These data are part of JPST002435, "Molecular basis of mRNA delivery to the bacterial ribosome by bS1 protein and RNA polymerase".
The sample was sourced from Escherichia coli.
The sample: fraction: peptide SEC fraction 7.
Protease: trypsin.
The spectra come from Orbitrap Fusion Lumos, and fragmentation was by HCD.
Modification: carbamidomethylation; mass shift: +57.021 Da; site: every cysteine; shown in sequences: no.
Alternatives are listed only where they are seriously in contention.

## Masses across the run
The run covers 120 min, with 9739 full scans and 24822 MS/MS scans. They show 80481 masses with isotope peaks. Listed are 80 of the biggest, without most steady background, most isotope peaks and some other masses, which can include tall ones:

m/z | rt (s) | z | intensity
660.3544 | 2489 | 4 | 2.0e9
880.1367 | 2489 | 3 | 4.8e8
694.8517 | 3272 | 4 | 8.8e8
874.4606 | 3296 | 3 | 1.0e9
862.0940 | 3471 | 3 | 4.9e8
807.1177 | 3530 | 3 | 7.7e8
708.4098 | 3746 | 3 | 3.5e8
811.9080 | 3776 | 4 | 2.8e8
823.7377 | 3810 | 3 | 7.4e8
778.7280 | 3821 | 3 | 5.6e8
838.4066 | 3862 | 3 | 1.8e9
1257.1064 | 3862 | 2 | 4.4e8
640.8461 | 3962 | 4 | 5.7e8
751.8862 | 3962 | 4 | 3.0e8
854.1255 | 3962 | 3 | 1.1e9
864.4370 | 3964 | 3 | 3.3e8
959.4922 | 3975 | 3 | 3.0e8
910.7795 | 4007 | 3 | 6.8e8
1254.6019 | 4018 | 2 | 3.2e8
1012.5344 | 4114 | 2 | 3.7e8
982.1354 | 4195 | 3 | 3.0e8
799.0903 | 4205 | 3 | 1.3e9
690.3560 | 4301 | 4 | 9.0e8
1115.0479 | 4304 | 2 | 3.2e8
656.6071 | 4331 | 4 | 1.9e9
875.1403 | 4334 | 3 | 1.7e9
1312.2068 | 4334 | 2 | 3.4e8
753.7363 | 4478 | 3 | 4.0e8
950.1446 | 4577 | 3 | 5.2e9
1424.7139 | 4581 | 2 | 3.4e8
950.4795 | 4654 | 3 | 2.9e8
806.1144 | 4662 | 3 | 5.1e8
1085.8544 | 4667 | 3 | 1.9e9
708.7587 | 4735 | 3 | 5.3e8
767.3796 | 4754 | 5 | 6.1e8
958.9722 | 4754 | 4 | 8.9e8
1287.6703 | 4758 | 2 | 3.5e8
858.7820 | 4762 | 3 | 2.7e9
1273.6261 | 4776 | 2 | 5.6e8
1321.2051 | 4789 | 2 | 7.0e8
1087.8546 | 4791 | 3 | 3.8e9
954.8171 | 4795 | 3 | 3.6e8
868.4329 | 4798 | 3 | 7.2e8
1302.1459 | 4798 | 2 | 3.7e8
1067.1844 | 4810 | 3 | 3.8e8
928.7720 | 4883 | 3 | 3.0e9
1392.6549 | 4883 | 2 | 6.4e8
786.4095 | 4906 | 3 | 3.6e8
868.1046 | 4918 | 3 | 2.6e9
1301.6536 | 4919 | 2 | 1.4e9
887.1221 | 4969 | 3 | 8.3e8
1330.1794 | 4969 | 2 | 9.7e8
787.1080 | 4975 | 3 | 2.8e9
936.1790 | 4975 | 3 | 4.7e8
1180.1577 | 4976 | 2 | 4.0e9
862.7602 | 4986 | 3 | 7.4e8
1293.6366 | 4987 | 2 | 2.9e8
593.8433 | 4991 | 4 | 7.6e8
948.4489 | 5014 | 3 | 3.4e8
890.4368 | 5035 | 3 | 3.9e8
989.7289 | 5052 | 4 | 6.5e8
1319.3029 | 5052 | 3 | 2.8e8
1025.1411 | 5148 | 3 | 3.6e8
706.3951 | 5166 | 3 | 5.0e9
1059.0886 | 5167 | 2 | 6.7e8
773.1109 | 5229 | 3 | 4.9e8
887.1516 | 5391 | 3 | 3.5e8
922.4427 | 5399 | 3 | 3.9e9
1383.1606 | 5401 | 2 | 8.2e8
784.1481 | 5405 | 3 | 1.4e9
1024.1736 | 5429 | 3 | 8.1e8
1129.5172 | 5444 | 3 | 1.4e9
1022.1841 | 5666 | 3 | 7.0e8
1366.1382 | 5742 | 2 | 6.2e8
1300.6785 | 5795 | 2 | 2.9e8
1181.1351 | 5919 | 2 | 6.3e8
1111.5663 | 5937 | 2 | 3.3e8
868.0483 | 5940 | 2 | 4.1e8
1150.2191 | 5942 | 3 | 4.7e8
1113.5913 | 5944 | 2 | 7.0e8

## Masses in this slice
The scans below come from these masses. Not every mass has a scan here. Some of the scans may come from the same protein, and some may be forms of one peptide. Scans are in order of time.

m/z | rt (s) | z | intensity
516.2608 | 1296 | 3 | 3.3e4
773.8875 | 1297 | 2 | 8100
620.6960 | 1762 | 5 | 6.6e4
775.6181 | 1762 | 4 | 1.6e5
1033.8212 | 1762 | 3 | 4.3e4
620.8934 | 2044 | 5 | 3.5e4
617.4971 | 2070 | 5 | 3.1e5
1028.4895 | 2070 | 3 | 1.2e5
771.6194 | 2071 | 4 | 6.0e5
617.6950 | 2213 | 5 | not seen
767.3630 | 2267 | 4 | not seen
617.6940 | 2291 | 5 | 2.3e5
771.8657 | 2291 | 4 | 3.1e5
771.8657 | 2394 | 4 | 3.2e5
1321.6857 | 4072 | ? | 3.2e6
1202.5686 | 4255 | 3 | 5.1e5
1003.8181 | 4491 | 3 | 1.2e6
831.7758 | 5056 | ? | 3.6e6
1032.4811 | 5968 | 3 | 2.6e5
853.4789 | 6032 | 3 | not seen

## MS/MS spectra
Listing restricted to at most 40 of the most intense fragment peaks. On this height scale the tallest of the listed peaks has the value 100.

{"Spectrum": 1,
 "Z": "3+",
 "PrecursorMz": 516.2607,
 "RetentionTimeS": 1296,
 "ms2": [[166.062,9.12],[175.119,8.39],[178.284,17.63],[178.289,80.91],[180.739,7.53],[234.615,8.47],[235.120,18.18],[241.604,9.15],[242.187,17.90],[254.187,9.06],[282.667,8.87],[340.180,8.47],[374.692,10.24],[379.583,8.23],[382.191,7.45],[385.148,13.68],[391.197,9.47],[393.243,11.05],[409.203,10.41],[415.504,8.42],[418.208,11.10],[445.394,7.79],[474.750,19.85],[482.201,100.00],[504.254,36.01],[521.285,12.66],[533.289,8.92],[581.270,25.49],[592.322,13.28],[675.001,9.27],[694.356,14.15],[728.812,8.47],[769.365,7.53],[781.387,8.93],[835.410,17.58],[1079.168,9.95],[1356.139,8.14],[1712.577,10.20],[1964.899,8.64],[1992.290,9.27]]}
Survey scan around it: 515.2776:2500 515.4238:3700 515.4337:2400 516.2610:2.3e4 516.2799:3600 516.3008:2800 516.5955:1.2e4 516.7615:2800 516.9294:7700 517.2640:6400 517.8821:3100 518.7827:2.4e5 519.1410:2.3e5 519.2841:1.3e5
Proposed sequence: GHQVVASSSLVPHND
Confidence in the match: 0.99
Ions assigned:
mz,ion
385.148,y3
482.201,y4
241.604,y4²⁺
581.270,y5
694.356,y6
781.387,y7
391.197,y7²⁺
521.285,b5
592.322,b6
340.180,b7²⁺
533.289,b11²⁺
382.191,y7-H2O²⁺
504.254,b5-NH3
374.692,b8-H2O²⁺
835.410,b9-H2O
418.208,b9-H2O²⁺
474.750,b10-H2O²⁺
235.120,int(PH)

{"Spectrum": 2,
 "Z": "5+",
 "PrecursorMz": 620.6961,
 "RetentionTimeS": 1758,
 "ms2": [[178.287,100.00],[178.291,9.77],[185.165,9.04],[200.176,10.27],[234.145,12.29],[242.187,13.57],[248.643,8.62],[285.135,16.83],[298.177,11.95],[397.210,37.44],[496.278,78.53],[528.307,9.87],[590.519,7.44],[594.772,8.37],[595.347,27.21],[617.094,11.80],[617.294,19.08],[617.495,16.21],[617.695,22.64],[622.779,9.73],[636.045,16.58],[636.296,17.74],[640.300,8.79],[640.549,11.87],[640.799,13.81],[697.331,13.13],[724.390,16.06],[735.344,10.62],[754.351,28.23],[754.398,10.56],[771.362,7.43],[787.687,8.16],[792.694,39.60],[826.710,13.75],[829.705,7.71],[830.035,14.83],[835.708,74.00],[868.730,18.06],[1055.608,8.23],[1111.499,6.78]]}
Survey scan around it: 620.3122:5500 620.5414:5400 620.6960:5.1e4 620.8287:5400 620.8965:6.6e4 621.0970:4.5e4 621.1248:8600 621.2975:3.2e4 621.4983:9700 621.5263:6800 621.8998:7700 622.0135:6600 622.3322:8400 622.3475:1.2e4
Proposed sequence: FHNGNLPLHENGM[+15.9949]QIHAYNGDEVVYSK
Confidence in the match: 0.90
Ions assigned:
mz,ion
234.145,y2
397.210,y3
496.278,y4
248.643,y4²⁺
595.347,y5
298.177,y5²⁺
724.390,y6
285.135,b2
697.331,b18³⁺
735.344,b19³⁺
754.351,b20³⁺
792.694,b21³⁺
835.708,b22³⁺
868.730,b23³⁺
617.094,prec-H2O⁵⁺
617.294,prec-NH3⁵⁺
617.495,prec-NH3⁵⁺ iso1
617.695,prec-NH3⁵⁺ iso2

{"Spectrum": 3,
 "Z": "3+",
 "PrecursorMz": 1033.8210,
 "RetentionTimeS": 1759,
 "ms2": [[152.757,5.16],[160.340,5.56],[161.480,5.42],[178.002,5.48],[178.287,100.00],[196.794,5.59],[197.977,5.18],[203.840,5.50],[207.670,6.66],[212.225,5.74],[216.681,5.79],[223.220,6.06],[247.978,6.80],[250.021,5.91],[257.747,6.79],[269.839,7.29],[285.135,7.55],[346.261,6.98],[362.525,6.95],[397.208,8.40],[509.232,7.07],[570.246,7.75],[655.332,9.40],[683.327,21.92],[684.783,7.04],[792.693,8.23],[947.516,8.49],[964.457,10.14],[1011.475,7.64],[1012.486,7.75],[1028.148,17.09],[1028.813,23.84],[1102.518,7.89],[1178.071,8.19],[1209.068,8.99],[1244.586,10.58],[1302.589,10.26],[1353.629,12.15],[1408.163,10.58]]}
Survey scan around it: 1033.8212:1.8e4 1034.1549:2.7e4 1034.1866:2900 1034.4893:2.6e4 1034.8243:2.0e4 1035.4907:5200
Proposed sequence: FHNGNLPLHENGM[+15.9949]QIHAYNGDEVVYSK
Confidence in the match: 0.90
Ions assigned:
mz,ion
397.208,y3
1244.586,y11
1209.068,y21²⁺
1408.163,y25²⁺
285.135,b2
570.246,b5
683.327,b6
1102.518,b19²⁺
1302.589,b23²⁺
655.332,a6
1012.486,prec-CH4SO³⁺
1028.148,prec-NH3³⁺

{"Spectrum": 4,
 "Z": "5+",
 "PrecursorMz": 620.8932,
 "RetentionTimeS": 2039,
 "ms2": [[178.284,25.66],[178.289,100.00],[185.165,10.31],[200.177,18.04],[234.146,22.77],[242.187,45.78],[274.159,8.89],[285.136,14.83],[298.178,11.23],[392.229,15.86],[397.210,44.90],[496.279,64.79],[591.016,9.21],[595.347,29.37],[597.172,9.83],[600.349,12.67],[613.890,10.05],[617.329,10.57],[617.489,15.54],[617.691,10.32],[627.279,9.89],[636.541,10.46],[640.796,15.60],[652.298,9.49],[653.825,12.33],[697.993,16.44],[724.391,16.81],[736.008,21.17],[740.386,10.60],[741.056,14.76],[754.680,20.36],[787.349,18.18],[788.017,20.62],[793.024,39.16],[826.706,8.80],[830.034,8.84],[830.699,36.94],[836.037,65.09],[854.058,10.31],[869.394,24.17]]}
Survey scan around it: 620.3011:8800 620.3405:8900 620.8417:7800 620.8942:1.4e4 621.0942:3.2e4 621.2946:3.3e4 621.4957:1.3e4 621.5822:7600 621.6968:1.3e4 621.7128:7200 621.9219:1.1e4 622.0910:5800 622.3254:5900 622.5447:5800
Proposed sequence: FHNGNLPLHEN[+0.9840]GM[+15.9949]QIHAYNGDEVVYSK
Confidence in the match: 0.30
Runners-up: FHN[+0.9840]GNLPLHENGM[+15.9949]QIHAYNGDEVVYSK (confidence 0.25); FHNGNLPLHENGM[+15.9949]QIHAYN[+0.9840]GDEVVYSK (confidence 0.15); FHNGN[+0.9840]LPLHENGM[+15.9949]QIHAYNGDEVVYSK (confidence 0.05)
The doubt is over which residue is modified.
Ions assigned (top candidate):
mz,ion
234.146,y2
397.210,y3
496.279,y4
595.347,y5
298.178,y5²⁺
724.391,y6
285.136,b2
754.680,b20³⁺
793.024,b21³⁺
836.037,b22³⁺
617.489,prec-NH3⁵⁺
617.691,prec-NH3⁵⁺ iso1

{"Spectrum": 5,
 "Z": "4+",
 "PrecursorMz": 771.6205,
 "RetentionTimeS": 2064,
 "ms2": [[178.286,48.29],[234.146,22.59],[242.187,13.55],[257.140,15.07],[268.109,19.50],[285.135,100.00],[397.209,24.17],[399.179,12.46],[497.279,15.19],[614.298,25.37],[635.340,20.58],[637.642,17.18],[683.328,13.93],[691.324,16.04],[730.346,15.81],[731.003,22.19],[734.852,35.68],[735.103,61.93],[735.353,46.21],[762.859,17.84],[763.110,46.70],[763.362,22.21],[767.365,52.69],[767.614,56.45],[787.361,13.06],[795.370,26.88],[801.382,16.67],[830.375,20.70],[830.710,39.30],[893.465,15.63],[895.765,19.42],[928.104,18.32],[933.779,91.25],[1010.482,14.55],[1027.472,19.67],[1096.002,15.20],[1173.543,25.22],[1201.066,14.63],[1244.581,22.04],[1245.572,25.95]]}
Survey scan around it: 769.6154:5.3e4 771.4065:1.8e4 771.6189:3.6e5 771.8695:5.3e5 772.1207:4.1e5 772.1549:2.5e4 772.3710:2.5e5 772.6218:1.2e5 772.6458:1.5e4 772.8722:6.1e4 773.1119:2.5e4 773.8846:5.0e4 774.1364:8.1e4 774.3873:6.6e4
Relative to scan 3, this peptide measures about 15.99 Da lighter. Shared peaks include scan 3's b2, b6, y3 and y11. Shifted by that mass, divided by the ion's charge: that scan's y21²⁺ to 1201.066.
Proposed sequence: FHNGNLPLHENGMQIHAYNGDEVVYSK
Confidence in the match: 0.99
Ions assigned:
mz,ion
234.146,y2
397.209,y3
1010.482,y9
1173.543,y10
1244.581,y11
691.324,y12²⁺
1027.472,y18²⁺
1096.002,y19²⁺
731.003,y19³⁺
1201.066,y21²⁺
895.765,y24³⁺
933.779,y25³⁺
734.852,y26⁴⁺
285.135,b2
399.179,b3
683.328,b6
893.465,b8
795.370,b14²⁺
637.642,b17³⁺
787.361,b21³⁺
830.375,b22³⁺
257.140,a2
767.365,prec-NH3⁴⁺
735.103,y26⁴⁺ iso1
735.353,y26⁴⁺ iso2
767.614,prec-NH3⁴⁺ iso1
830.710,b22³⁺ iso1

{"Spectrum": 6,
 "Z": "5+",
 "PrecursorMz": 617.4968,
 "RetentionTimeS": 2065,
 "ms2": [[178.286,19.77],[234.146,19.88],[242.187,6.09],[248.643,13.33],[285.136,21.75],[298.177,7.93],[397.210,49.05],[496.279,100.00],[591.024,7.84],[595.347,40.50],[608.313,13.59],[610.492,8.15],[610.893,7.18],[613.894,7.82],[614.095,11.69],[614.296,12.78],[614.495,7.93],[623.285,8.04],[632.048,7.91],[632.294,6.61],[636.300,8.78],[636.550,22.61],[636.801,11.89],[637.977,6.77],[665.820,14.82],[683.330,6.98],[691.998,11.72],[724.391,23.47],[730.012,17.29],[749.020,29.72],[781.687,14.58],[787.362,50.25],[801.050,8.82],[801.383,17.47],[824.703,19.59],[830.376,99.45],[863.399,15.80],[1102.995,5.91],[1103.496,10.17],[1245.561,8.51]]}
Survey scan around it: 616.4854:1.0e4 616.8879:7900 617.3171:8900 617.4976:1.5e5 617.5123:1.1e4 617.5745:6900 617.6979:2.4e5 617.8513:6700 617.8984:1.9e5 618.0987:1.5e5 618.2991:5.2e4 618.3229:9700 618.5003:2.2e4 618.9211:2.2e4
Same neutral mass as scan 5, in a different charge state and at about the same time. The peaks in common include that scan's b2, b6, b21³⁺, b22³⁺, y2 and y3.
Proposed sequence: FHNGNLPLHENGMQIHAYNGDEVVYSK
Confidence in the match: 0.90
Ions assigned:
mz,ion
234.146,y2
397.210,y3
496.279,y4
248.643,y4²⁺
595.347,y5
298.177,y5²⁺
724.391,y6
801.050,y21³⁺
285.136,b2
683.330,b6
665.820,b12²⁺
691.998,b18³⁺
730.012,b19³⁺
749.020,b20³⁺
787.362,b21³⁺
830.376,b22³⁺
863.399,b23³⁺
613.894,prec-H2O⁵⁺
614.095,prec-NH3⁵⁺
614.296,prec-NH3⁵⁺ iso1
614.495,prec-NH3⁵⁺ iso2
801.383,y21³⁺ iso1

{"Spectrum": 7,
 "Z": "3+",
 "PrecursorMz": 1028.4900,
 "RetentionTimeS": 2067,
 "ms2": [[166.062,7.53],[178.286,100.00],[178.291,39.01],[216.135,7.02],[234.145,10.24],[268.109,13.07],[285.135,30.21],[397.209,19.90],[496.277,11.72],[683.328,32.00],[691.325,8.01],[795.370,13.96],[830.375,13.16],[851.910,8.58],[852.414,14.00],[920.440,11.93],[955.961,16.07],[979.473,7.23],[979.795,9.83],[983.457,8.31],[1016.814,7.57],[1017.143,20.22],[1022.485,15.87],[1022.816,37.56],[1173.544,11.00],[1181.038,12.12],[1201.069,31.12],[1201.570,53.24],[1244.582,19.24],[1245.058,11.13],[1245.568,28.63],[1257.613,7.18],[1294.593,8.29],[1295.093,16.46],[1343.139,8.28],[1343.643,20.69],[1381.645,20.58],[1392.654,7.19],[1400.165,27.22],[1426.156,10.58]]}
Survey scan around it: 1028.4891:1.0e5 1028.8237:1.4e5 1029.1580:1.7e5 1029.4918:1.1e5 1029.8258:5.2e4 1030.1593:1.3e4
Same neutral mass as scan 6, at another charge and at about the same time. The peaks in common include scan 6's b2, b6, y2, y3 and y4.
Proposed sequence: FHNGNLPLHENGMQIHAYNGDEVVYSK
Confidence in the match: 0.90
Ions assigned:
mz,ion
234.145,y2
397.209,y3
496.277,y4
1173.544,y10
1244.582,y11
1381.645,y12
691.325,y12²⁺
1201.069,y21²⁺
1257.613,y22²⁺
1343.139,y24²⁺
1400.165,y25²⁺
285.135,b2
683.328,b6
795.370,b14²⁺
851.910,b15²⁺
920.440,b16²⁺
955.961,b17²⁺
1245.058,b22²⁺
1294.593,b23²⁺
216.135,y2-H2O
1022.485,prec-H2O³⁺
1022.816,prec-NH3³⁺
852.414,b15²⁺ iso1
1201.570,y21²⁺ iso1
1245.568,b22²⁺ iso1
1295.093,b23²⁺ iso1
1343.643,y24²⁺ iso1

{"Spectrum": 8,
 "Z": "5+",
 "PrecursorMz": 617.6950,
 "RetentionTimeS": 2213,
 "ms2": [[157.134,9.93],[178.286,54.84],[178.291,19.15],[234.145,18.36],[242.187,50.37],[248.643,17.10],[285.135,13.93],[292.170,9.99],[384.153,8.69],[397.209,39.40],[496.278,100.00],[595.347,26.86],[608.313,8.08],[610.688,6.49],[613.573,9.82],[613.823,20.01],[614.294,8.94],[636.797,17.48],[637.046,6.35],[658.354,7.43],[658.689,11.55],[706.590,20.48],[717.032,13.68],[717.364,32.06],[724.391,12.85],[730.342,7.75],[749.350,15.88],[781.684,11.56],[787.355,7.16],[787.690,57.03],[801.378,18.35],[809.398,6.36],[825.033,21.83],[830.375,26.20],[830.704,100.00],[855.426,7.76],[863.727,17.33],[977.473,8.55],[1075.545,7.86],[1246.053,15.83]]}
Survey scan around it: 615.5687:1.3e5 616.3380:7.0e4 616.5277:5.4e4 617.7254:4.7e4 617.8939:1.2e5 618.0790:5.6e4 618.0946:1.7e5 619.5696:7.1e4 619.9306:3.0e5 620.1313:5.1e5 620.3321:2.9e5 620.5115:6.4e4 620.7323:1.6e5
Proposed sequence: FHNGNLPLHEN[+0.9840]GMQIHAYNGDEVVYSK
Confidence in the match: 0.30
Runners-up: FHN[+0.9840]GNLPLHENGMQIHAYNGDEVVYSK (confidence 0.25); FHNGNLPLHENGMQIHAYN[+0.9840]GDEVVYSK (confidence 0.15); FHNGN[+0.9840]LPLHENGMQIHAYNGDEVVYSK (confidence 0.05)
The doubt is over which residue is modified.
Ions assigned (top candidate):
mz,ion
234.145,y2
397.209,y3
496.278,y4
248.643,y4²⁺
595.347,y5
724.391,y6
801.378,y21³⁺
285.135,b2
614.294,b16³⁺
730.342,b19³⁺
749.350,b20³⁺
787.690,b21³⁺
830.704,b22³⁺
863.727,b23³⁺
787.355,b14-NH3²⁺

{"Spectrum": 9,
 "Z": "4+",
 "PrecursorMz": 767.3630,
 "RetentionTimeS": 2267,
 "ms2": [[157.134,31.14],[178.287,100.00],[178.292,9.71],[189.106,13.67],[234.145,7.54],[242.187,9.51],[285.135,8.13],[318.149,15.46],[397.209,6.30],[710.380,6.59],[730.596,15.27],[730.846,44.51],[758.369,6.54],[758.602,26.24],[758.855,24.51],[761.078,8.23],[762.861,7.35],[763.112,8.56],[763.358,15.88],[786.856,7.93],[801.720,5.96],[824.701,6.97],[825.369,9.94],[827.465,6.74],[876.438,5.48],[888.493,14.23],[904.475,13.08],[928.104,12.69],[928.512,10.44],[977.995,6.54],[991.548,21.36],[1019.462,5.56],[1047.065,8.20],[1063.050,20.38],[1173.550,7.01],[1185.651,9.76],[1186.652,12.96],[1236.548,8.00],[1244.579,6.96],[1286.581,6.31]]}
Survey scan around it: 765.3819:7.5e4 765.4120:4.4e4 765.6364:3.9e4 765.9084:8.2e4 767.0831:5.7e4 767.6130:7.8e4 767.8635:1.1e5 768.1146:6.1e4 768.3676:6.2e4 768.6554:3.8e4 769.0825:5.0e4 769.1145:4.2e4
Proposed sequence: FHN[-17.0265]GNLPLHENGMQIHAYNGDEVVYSK
Confidence in the match: 0.20
Runners-up: FHNGN[-17.0265]LPLHENGMQIHAYNGDEVVYSK (confidence 0.15)
The doubt is over which residue is modified.
Ions assigned (top candidate):
mz,ion
234.145,y2
397.209,y3
1173.550,y10
1244.579,y11
928.104,y25³⁺
730.596,y26⁴⁺
285.135,b2
763.358,b7
876.438,b8
786.856,b14²⁺
1236.548,b22²⁺
824.701,b22³⁺
762.861,prec-H2O⁴⁺
763.112,prec-NH3⁴⁺
730.846,y26⁴⁺ iso1

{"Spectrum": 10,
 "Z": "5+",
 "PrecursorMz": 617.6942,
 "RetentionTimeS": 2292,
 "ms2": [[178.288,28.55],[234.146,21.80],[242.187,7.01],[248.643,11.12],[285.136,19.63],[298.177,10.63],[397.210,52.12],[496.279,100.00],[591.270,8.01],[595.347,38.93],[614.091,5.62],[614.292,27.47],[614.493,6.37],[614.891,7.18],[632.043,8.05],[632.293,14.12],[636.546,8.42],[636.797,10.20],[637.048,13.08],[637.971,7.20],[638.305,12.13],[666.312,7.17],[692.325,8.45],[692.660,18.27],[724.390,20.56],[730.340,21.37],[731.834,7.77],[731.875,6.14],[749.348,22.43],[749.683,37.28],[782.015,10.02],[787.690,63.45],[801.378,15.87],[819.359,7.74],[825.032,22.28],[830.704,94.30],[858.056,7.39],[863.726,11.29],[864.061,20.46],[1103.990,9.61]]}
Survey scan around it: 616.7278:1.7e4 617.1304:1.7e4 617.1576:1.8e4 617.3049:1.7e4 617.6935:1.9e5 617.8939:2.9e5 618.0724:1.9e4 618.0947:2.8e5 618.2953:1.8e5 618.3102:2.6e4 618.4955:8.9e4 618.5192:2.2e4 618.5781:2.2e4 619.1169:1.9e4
Proposed sequence: FHNGNLPLHEN[+0.9840]GMQIHAYNGDEVVYSK
Confidence in the match: 0.45
Runners-up: FHN[+0.9840]GNLPLHENGMQIHAYNGDEVVYSK (confidence 0.40); FHNGN[+0.9840]LPLHENGMQIHAYNGDEVVYSK (confidence 0.10)
The doubt is over which residue is modified.
Ions assigned (top candidate):
mz,ion
234.146,y2
397.210,y3
496.279,y4
248.643,y4²⁺
595.347,y5
298.177,y5²⁺
724.390,y6
801.378,y21³⁺
285.136,b2
666.312,b12²⁺
731.834,b13²⁺
614.292,b16³⁺
637.971,b17³⁺
692.325,b18³⁺
730.340,b19³⁺
749.348,b20³⁺
787.690,b21³⁺
830.704,b22³⁺
863.726,b23³⁺
614.091,prec-H2O⁵⁺
638.305,b17³⁺ iso1
692.660,b18³⁺ iso1
749.683,b20³⁺ iso1
864.061,b23³⁺ iso1

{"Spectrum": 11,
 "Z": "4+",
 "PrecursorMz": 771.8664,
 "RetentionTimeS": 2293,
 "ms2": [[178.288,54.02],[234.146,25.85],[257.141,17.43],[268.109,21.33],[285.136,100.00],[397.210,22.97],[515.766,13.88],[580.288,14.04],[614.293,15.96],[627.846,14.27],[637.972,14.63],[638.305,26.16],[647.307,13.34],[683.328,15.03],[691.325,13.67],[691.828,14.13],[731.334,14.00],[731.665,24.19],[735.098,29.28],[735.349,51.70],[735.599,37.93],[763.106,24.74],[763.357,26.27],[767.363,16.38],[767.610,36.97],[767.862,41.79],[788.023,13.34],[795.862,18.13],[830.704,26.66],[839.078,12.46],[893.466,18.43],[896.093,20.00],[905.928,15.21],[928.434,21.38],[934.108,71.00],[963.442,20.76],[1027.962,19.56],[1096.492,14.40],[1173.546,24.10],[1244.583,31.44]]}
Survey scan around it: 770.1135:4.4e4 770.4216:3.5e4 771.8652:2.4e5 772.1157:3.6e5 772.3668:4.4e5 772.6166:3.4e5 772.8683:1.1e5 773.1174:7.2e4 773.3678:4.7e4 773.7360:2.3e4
Relative to scan 5, this peptide measures about 0.98 Da heavier. Recurring here: scan 5's b2, b6, b8, y2, y3, y10, y11 and y12²⁺. Shifted by that mass, divided by the ion's charge: that scan's b14²⁺ to 795.862, b17³⁺ to 637.972, b22³⁺ to 830.704, y18²⁺ to 1027.962, y19²⁺ to 1096.492.
Proposed sequence: FHNGNLPLHEN[+0.9840]GMQIHAYNGDEVVYSK
Confidence in the match: 0.95
Ions assigned:
mz,ion
234.146,y2
397.210,y3
1173.546,y10
1244.583,y11
691.325,y12²⁺
905.928,y16²⁺
963.442,y17²⁺
1027.962,y18²⁺
1096.492,y19²⁺
731.334,y19³⁺
839.078,y22³⁺
896.093,y24³⁺
934.108,y25³⁺
735.098,y26⁴⁺
285.136,b2
683.328,b6
893.466,b8
515.766,b9²⁺
580.288,b10²⁺
795.862,b14²⁺
614.293,b16³⁺
637.972,b17³⁺
830.704,b22³⁺
763.357,b7-NH3
257.141,a2
767.363,prec-H2O⁴⁺
767.610,prec-NH3⁴⁺
638.305,b17³⁺ iso1
691.828,y12²⁺ iso1
731.665,y19³⁺ iso1
735.349,y26⁴⁺ iso1
735.599,y26⁴⁺ iso2
767.862,prec-NH3⁴⁺ iso1

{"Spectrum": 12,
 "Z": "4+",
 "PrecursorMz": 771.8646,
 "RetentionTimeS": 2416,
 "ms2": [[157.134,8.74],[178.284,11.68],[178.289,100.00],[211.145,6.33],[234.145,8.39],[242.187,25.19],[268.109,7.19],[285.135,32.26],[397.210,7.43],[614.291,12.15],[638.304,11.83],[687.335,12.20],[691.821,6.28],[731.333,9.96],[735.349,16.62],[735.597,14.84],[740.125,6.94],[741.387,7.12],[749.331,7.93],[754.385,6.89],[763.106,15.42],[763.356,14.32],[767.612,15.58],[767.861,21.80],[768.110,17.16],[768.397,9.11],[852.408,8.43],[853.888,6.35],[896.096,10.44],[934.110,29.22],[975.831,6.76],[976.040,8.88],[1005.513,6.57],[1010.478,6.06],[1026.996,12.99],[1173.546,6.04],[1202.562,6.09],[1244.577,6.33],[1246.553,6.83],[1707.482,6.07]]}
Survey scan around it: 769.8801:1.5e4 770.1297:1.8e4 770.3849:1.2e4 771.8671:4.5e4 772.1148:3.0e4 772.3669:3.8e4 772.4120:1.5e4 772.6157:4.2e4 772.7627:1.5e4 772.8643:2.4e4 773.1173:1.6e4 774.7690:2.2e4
Proposed sequence: FHNGNLPLHEN[+0.9840]GMQIHAYNGDEVVYSK
Confidence in the match: 0.40
Runners-up: FHN[+0.9840]GNLPLHENGMQIHAYNGDEVVYSK (confidence 0.35); FHNGN[+0.9840]LPLHENGMQIHAYNGDEVVYSK (confidence 0.10)
The doubt is over which residue is modified.
Ions assigned (top candidate):
mz,ion
234.145,y2
397.210,y3
1010.478,y9
1173.546,y10
1244.577,y11
731.333,y19³⁺
896.096,y24³⁺
934.110,y25³⁺
285.135,b2
852.408,b15²⁺
614.291,b16³⁺
763.356,b7-NH3
767.612,prec-NH3⁴⁺
767.861,prec-NH3⁴⁺ iso1
768.110,prec-NH3⁴⁺ iso2

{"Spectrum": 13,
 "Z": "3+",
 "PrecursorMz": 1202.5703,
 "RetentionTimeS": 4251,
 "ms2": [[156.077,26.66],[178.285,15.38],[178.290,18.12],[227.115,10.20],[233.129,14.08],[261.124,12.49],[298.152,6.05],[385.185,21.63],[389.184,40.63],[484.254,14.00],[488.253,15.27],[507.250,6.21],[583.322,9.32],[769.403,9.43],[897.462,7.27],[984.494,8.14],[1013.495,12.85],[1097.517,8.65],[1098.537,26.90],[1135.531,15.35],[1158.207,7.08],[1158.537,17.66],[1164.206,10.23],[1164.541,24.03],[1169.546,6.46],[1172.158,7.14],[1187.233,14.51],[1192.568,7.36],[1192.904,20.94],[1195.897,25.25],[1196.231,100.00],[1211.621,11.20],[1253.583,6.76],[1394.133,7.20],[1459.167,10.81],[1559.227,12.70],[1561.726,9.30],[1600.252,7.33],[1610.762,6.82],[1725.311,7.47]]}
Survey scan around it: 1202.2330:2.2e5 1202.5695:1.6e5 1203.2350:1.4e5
Proposed sequence: no peptide assigned

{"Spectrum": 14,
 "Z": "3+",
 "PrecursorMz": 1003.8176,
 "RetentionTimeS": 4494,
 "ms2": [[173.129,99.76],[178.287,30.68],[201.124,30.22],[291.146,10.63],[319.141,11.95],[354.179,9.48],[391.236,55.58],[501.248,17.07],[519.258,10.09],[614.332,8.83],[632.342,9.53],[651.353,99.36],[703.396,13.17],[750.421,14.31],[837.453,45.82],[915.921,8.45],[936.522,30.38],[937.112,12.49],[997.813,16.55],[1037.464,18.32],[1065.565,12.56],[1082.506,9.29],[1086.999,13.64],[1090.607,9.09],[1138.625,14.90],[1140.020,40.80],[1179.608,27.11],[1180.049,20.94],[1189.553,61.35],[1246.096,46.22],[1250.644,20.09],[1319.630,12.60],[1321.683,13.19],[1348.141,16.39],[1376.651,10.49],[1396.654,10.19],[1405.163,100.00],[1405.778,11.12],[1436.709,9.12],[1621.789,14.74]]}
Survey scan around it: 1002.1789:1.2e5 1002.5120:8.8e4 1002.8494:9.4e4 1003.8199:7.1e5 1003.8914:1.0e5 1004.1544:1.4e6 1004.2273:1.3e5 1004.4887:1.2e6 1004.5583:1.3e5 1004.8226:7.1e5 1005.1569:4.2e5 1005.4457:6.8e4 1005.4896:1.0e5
Proposed sequence: SIGGGFIVDEEHFGQDAANEVSVPYPFK
Confidence in the match: 0.99
Ions assigned:
mz,ion
391.236,y3
651.353,y5
750.421,y6
837.453,y7
936.522,y8
1065.565,y9
1179.608,y10
1250.644,y11
1321.683,y12
1436.709,y13
1621.789,y15
1082.506,y19²⁺
1140.020,y20²⁺
1189.553,y21²⁺
1246.096,y22²⁺
1319.630,y23²⁺
1348.141,y24²⁺
1376.651,y25²⁺
1405.163,y26²⁺
937.112,y26³⁺
201.124,b2
519.258,b6
632.342,b7
915.921,b18²⁺
1037.464,b20²⁺
1086.999,b21²⁺
1180.049,b23²⁺
1396.654,y26-NH3²⁺
354.179,b5-H2O
501.248,b6-H2O
614.332,b7-H2O
173.129,a2
997.813,prec-H2O³⁺
319.141,int(GGGF)

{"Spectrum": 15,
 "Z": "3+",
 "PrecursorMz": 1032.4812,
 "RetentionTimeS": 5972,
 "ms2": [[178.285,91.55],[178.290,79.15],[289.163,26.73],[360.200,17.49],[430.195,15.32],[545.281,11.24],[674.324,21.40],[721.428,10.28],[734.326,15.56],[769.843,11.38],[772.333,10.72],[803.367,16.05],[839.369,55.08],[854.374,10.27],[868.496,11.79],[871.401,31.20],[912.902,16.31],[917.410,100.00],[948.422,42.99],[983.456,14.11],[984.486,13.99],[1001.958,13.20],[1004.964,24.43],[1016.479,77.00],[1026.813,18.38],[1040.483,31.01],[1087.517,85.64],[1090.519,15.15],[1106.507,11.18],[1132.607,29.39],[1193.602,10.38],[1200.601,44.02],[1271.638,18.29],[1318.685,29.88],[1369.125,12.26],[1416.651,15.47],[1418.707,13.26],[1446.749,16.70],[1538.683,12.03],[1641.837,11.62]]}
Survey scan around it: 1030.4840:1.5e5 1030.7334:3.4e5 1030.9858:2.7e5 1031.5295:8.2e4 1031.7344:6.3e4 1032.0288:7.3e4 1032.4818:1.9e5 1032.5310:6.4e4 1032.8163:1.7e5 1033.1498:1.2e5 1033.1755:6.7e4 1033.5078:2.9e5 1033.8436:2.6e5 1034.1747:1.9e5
Proposed sequence: LSNDPMNVIDW[+31.9898]VNM[+15.9949]FALAVNEENAAGGR
Confidence in the match: 0.85
Ions assigned:
mz,ion
289.163,y3
360.200,y4
545.281,y6
674.324,y7
803.367,y8
917.410,y9
1016.479,y10
1087.517,y11
1200.601,y12
1271.638,y13
1418.707,y14
430.195,b4
772.333,b7
871.401,b8
984.486,b9
1416.651,b12
854.374,b8-NH3
1026.813,prec-NH3³⁺

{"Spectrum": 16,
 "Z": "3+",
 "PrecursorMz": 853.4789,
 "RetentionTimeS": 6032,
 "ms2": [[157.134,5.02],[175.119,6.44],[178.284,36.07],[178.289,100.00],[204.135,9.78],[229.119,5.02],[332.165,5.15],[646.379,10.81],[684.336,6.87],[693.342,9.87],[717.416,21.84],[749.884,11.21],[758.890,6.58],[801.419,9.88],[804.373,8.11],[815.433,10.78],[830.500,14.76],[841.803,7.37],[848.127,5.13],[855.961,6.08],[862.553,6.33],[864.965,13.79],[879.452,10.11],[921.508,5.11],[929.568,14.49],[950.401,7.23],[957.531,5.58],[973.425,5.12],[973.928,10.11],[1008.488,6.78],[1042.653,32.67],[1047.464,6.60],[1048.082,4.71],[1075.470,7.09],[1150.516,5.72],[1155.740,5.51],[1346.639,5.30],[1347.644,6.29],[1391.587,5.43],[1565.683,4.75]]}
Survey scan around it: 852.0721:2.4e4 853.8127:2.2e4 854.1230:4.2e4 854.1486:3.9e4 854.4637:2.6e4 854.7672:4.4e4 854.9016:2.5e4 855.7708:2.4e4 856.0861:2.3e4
Proposed sequence: TMVDDLKNQLGSTIIVLATVVE[+14.0157]GK
Confidence in the match: 0.35
Ions assigned:
mz,ion
204.135,y2
646.379,y6
717.416,y7
830.500,y8
929.568,y9
1042.653,y10
1155.740,y11
332.165,b3
758.890,b14²⁺
815.433,b15²⁺
864.965,b16²⁺
921.508,b17²⁺
693.342,b13-H2O²⁺
749.884,b14-H2O²⁺
855.961,b16-H2O²⁺
1048.082,b20-H2O²⁺

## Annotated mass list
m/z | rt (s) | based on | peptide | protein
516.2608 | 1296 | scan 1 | GHQVVASSSLVPHND | alaS
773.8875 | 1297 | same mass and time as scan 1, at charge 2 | GHQVVASSSLVPHND | alaS
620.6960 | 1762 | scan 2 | FHNGNLPLHENGM[+15.9949]QIHAYNGDEVVYSK | sdaA
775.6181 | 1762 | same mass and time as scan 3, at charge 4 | FHNGNLPLHENGM[+15.9949]QIHAYNGDEVVYSK | sdaA
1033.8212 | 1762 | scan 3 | FHNGNLPLHENGM[+15.9949]QIHAYNGDEVVYSK | sdaA
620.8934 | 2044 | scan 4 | FHNGNLPLHEN[+0.9840]GM[+15.9949]QIHAYNGDEVVYSK (only a guess) | sdaA, if the peptide is right
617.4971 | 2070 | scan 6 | FHNGNLPLHENGMQIHAYNGDEVVYSK | sdaA
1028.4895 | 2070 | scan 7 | FHNGNLPLHENGMQIHAYNGDEVVYSK | sdaA
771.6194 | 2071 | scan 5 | FHNGNLPLHENGMQIHAYNGDEVVYSK | sdaA
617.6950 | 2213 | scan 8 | FHNGNLPLHEN[+0.9840]GMQIHAYNGDEVVYSK (only a guess) | sdaA, if the peptide is right
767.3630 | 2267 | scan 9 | FHN[-17.0265]GNLPLHENGMQIHAYNGDEVVYSK (only a guess) | sdaA, if the peptide is right
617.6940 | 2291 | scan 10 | FHNGNLPLHEN[+0.9840]GMQIHAYNGDEVVYSK (site uncertain) | sdaA
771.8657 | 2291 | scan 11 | FHNGNLPLHEN[+0.9840]GMQIHAYNGDEVVYSK | sdaA
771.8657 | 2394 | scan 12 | FHNGNLPLHEN[+0.9840]GMQIHAYNGDEVVYSK (site uncertain) | sdaA
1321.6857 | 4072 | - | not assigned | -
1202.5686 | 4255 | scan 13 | not assigned | -
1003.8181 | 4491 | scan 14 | SIGGGFIVDEEHFGQDAANEVSVPYPFK | sdaA
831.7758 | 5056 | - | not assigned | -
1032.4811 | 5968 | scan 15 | LSNDPMNVIDW[+31.9898]VNM[+15.9949]FALAVNEENAAGGR | sdaA
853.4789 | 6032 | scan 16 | TMVDDLKNQLGSTIIVLATVVE[+14.0157]GK (only a guess) | alaS, if the peptide is right

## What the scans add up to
- Scans 2, 3, 5, 6, 7, 10, 11, 12, 14 and 15: 3 peptides of L-serine dehydratase 1 (sdaA, P16095). These scans cover residues 115-141, 145-172 and 253-280 of its 454 residues. Scans 4, 8 and 9 may belong here too.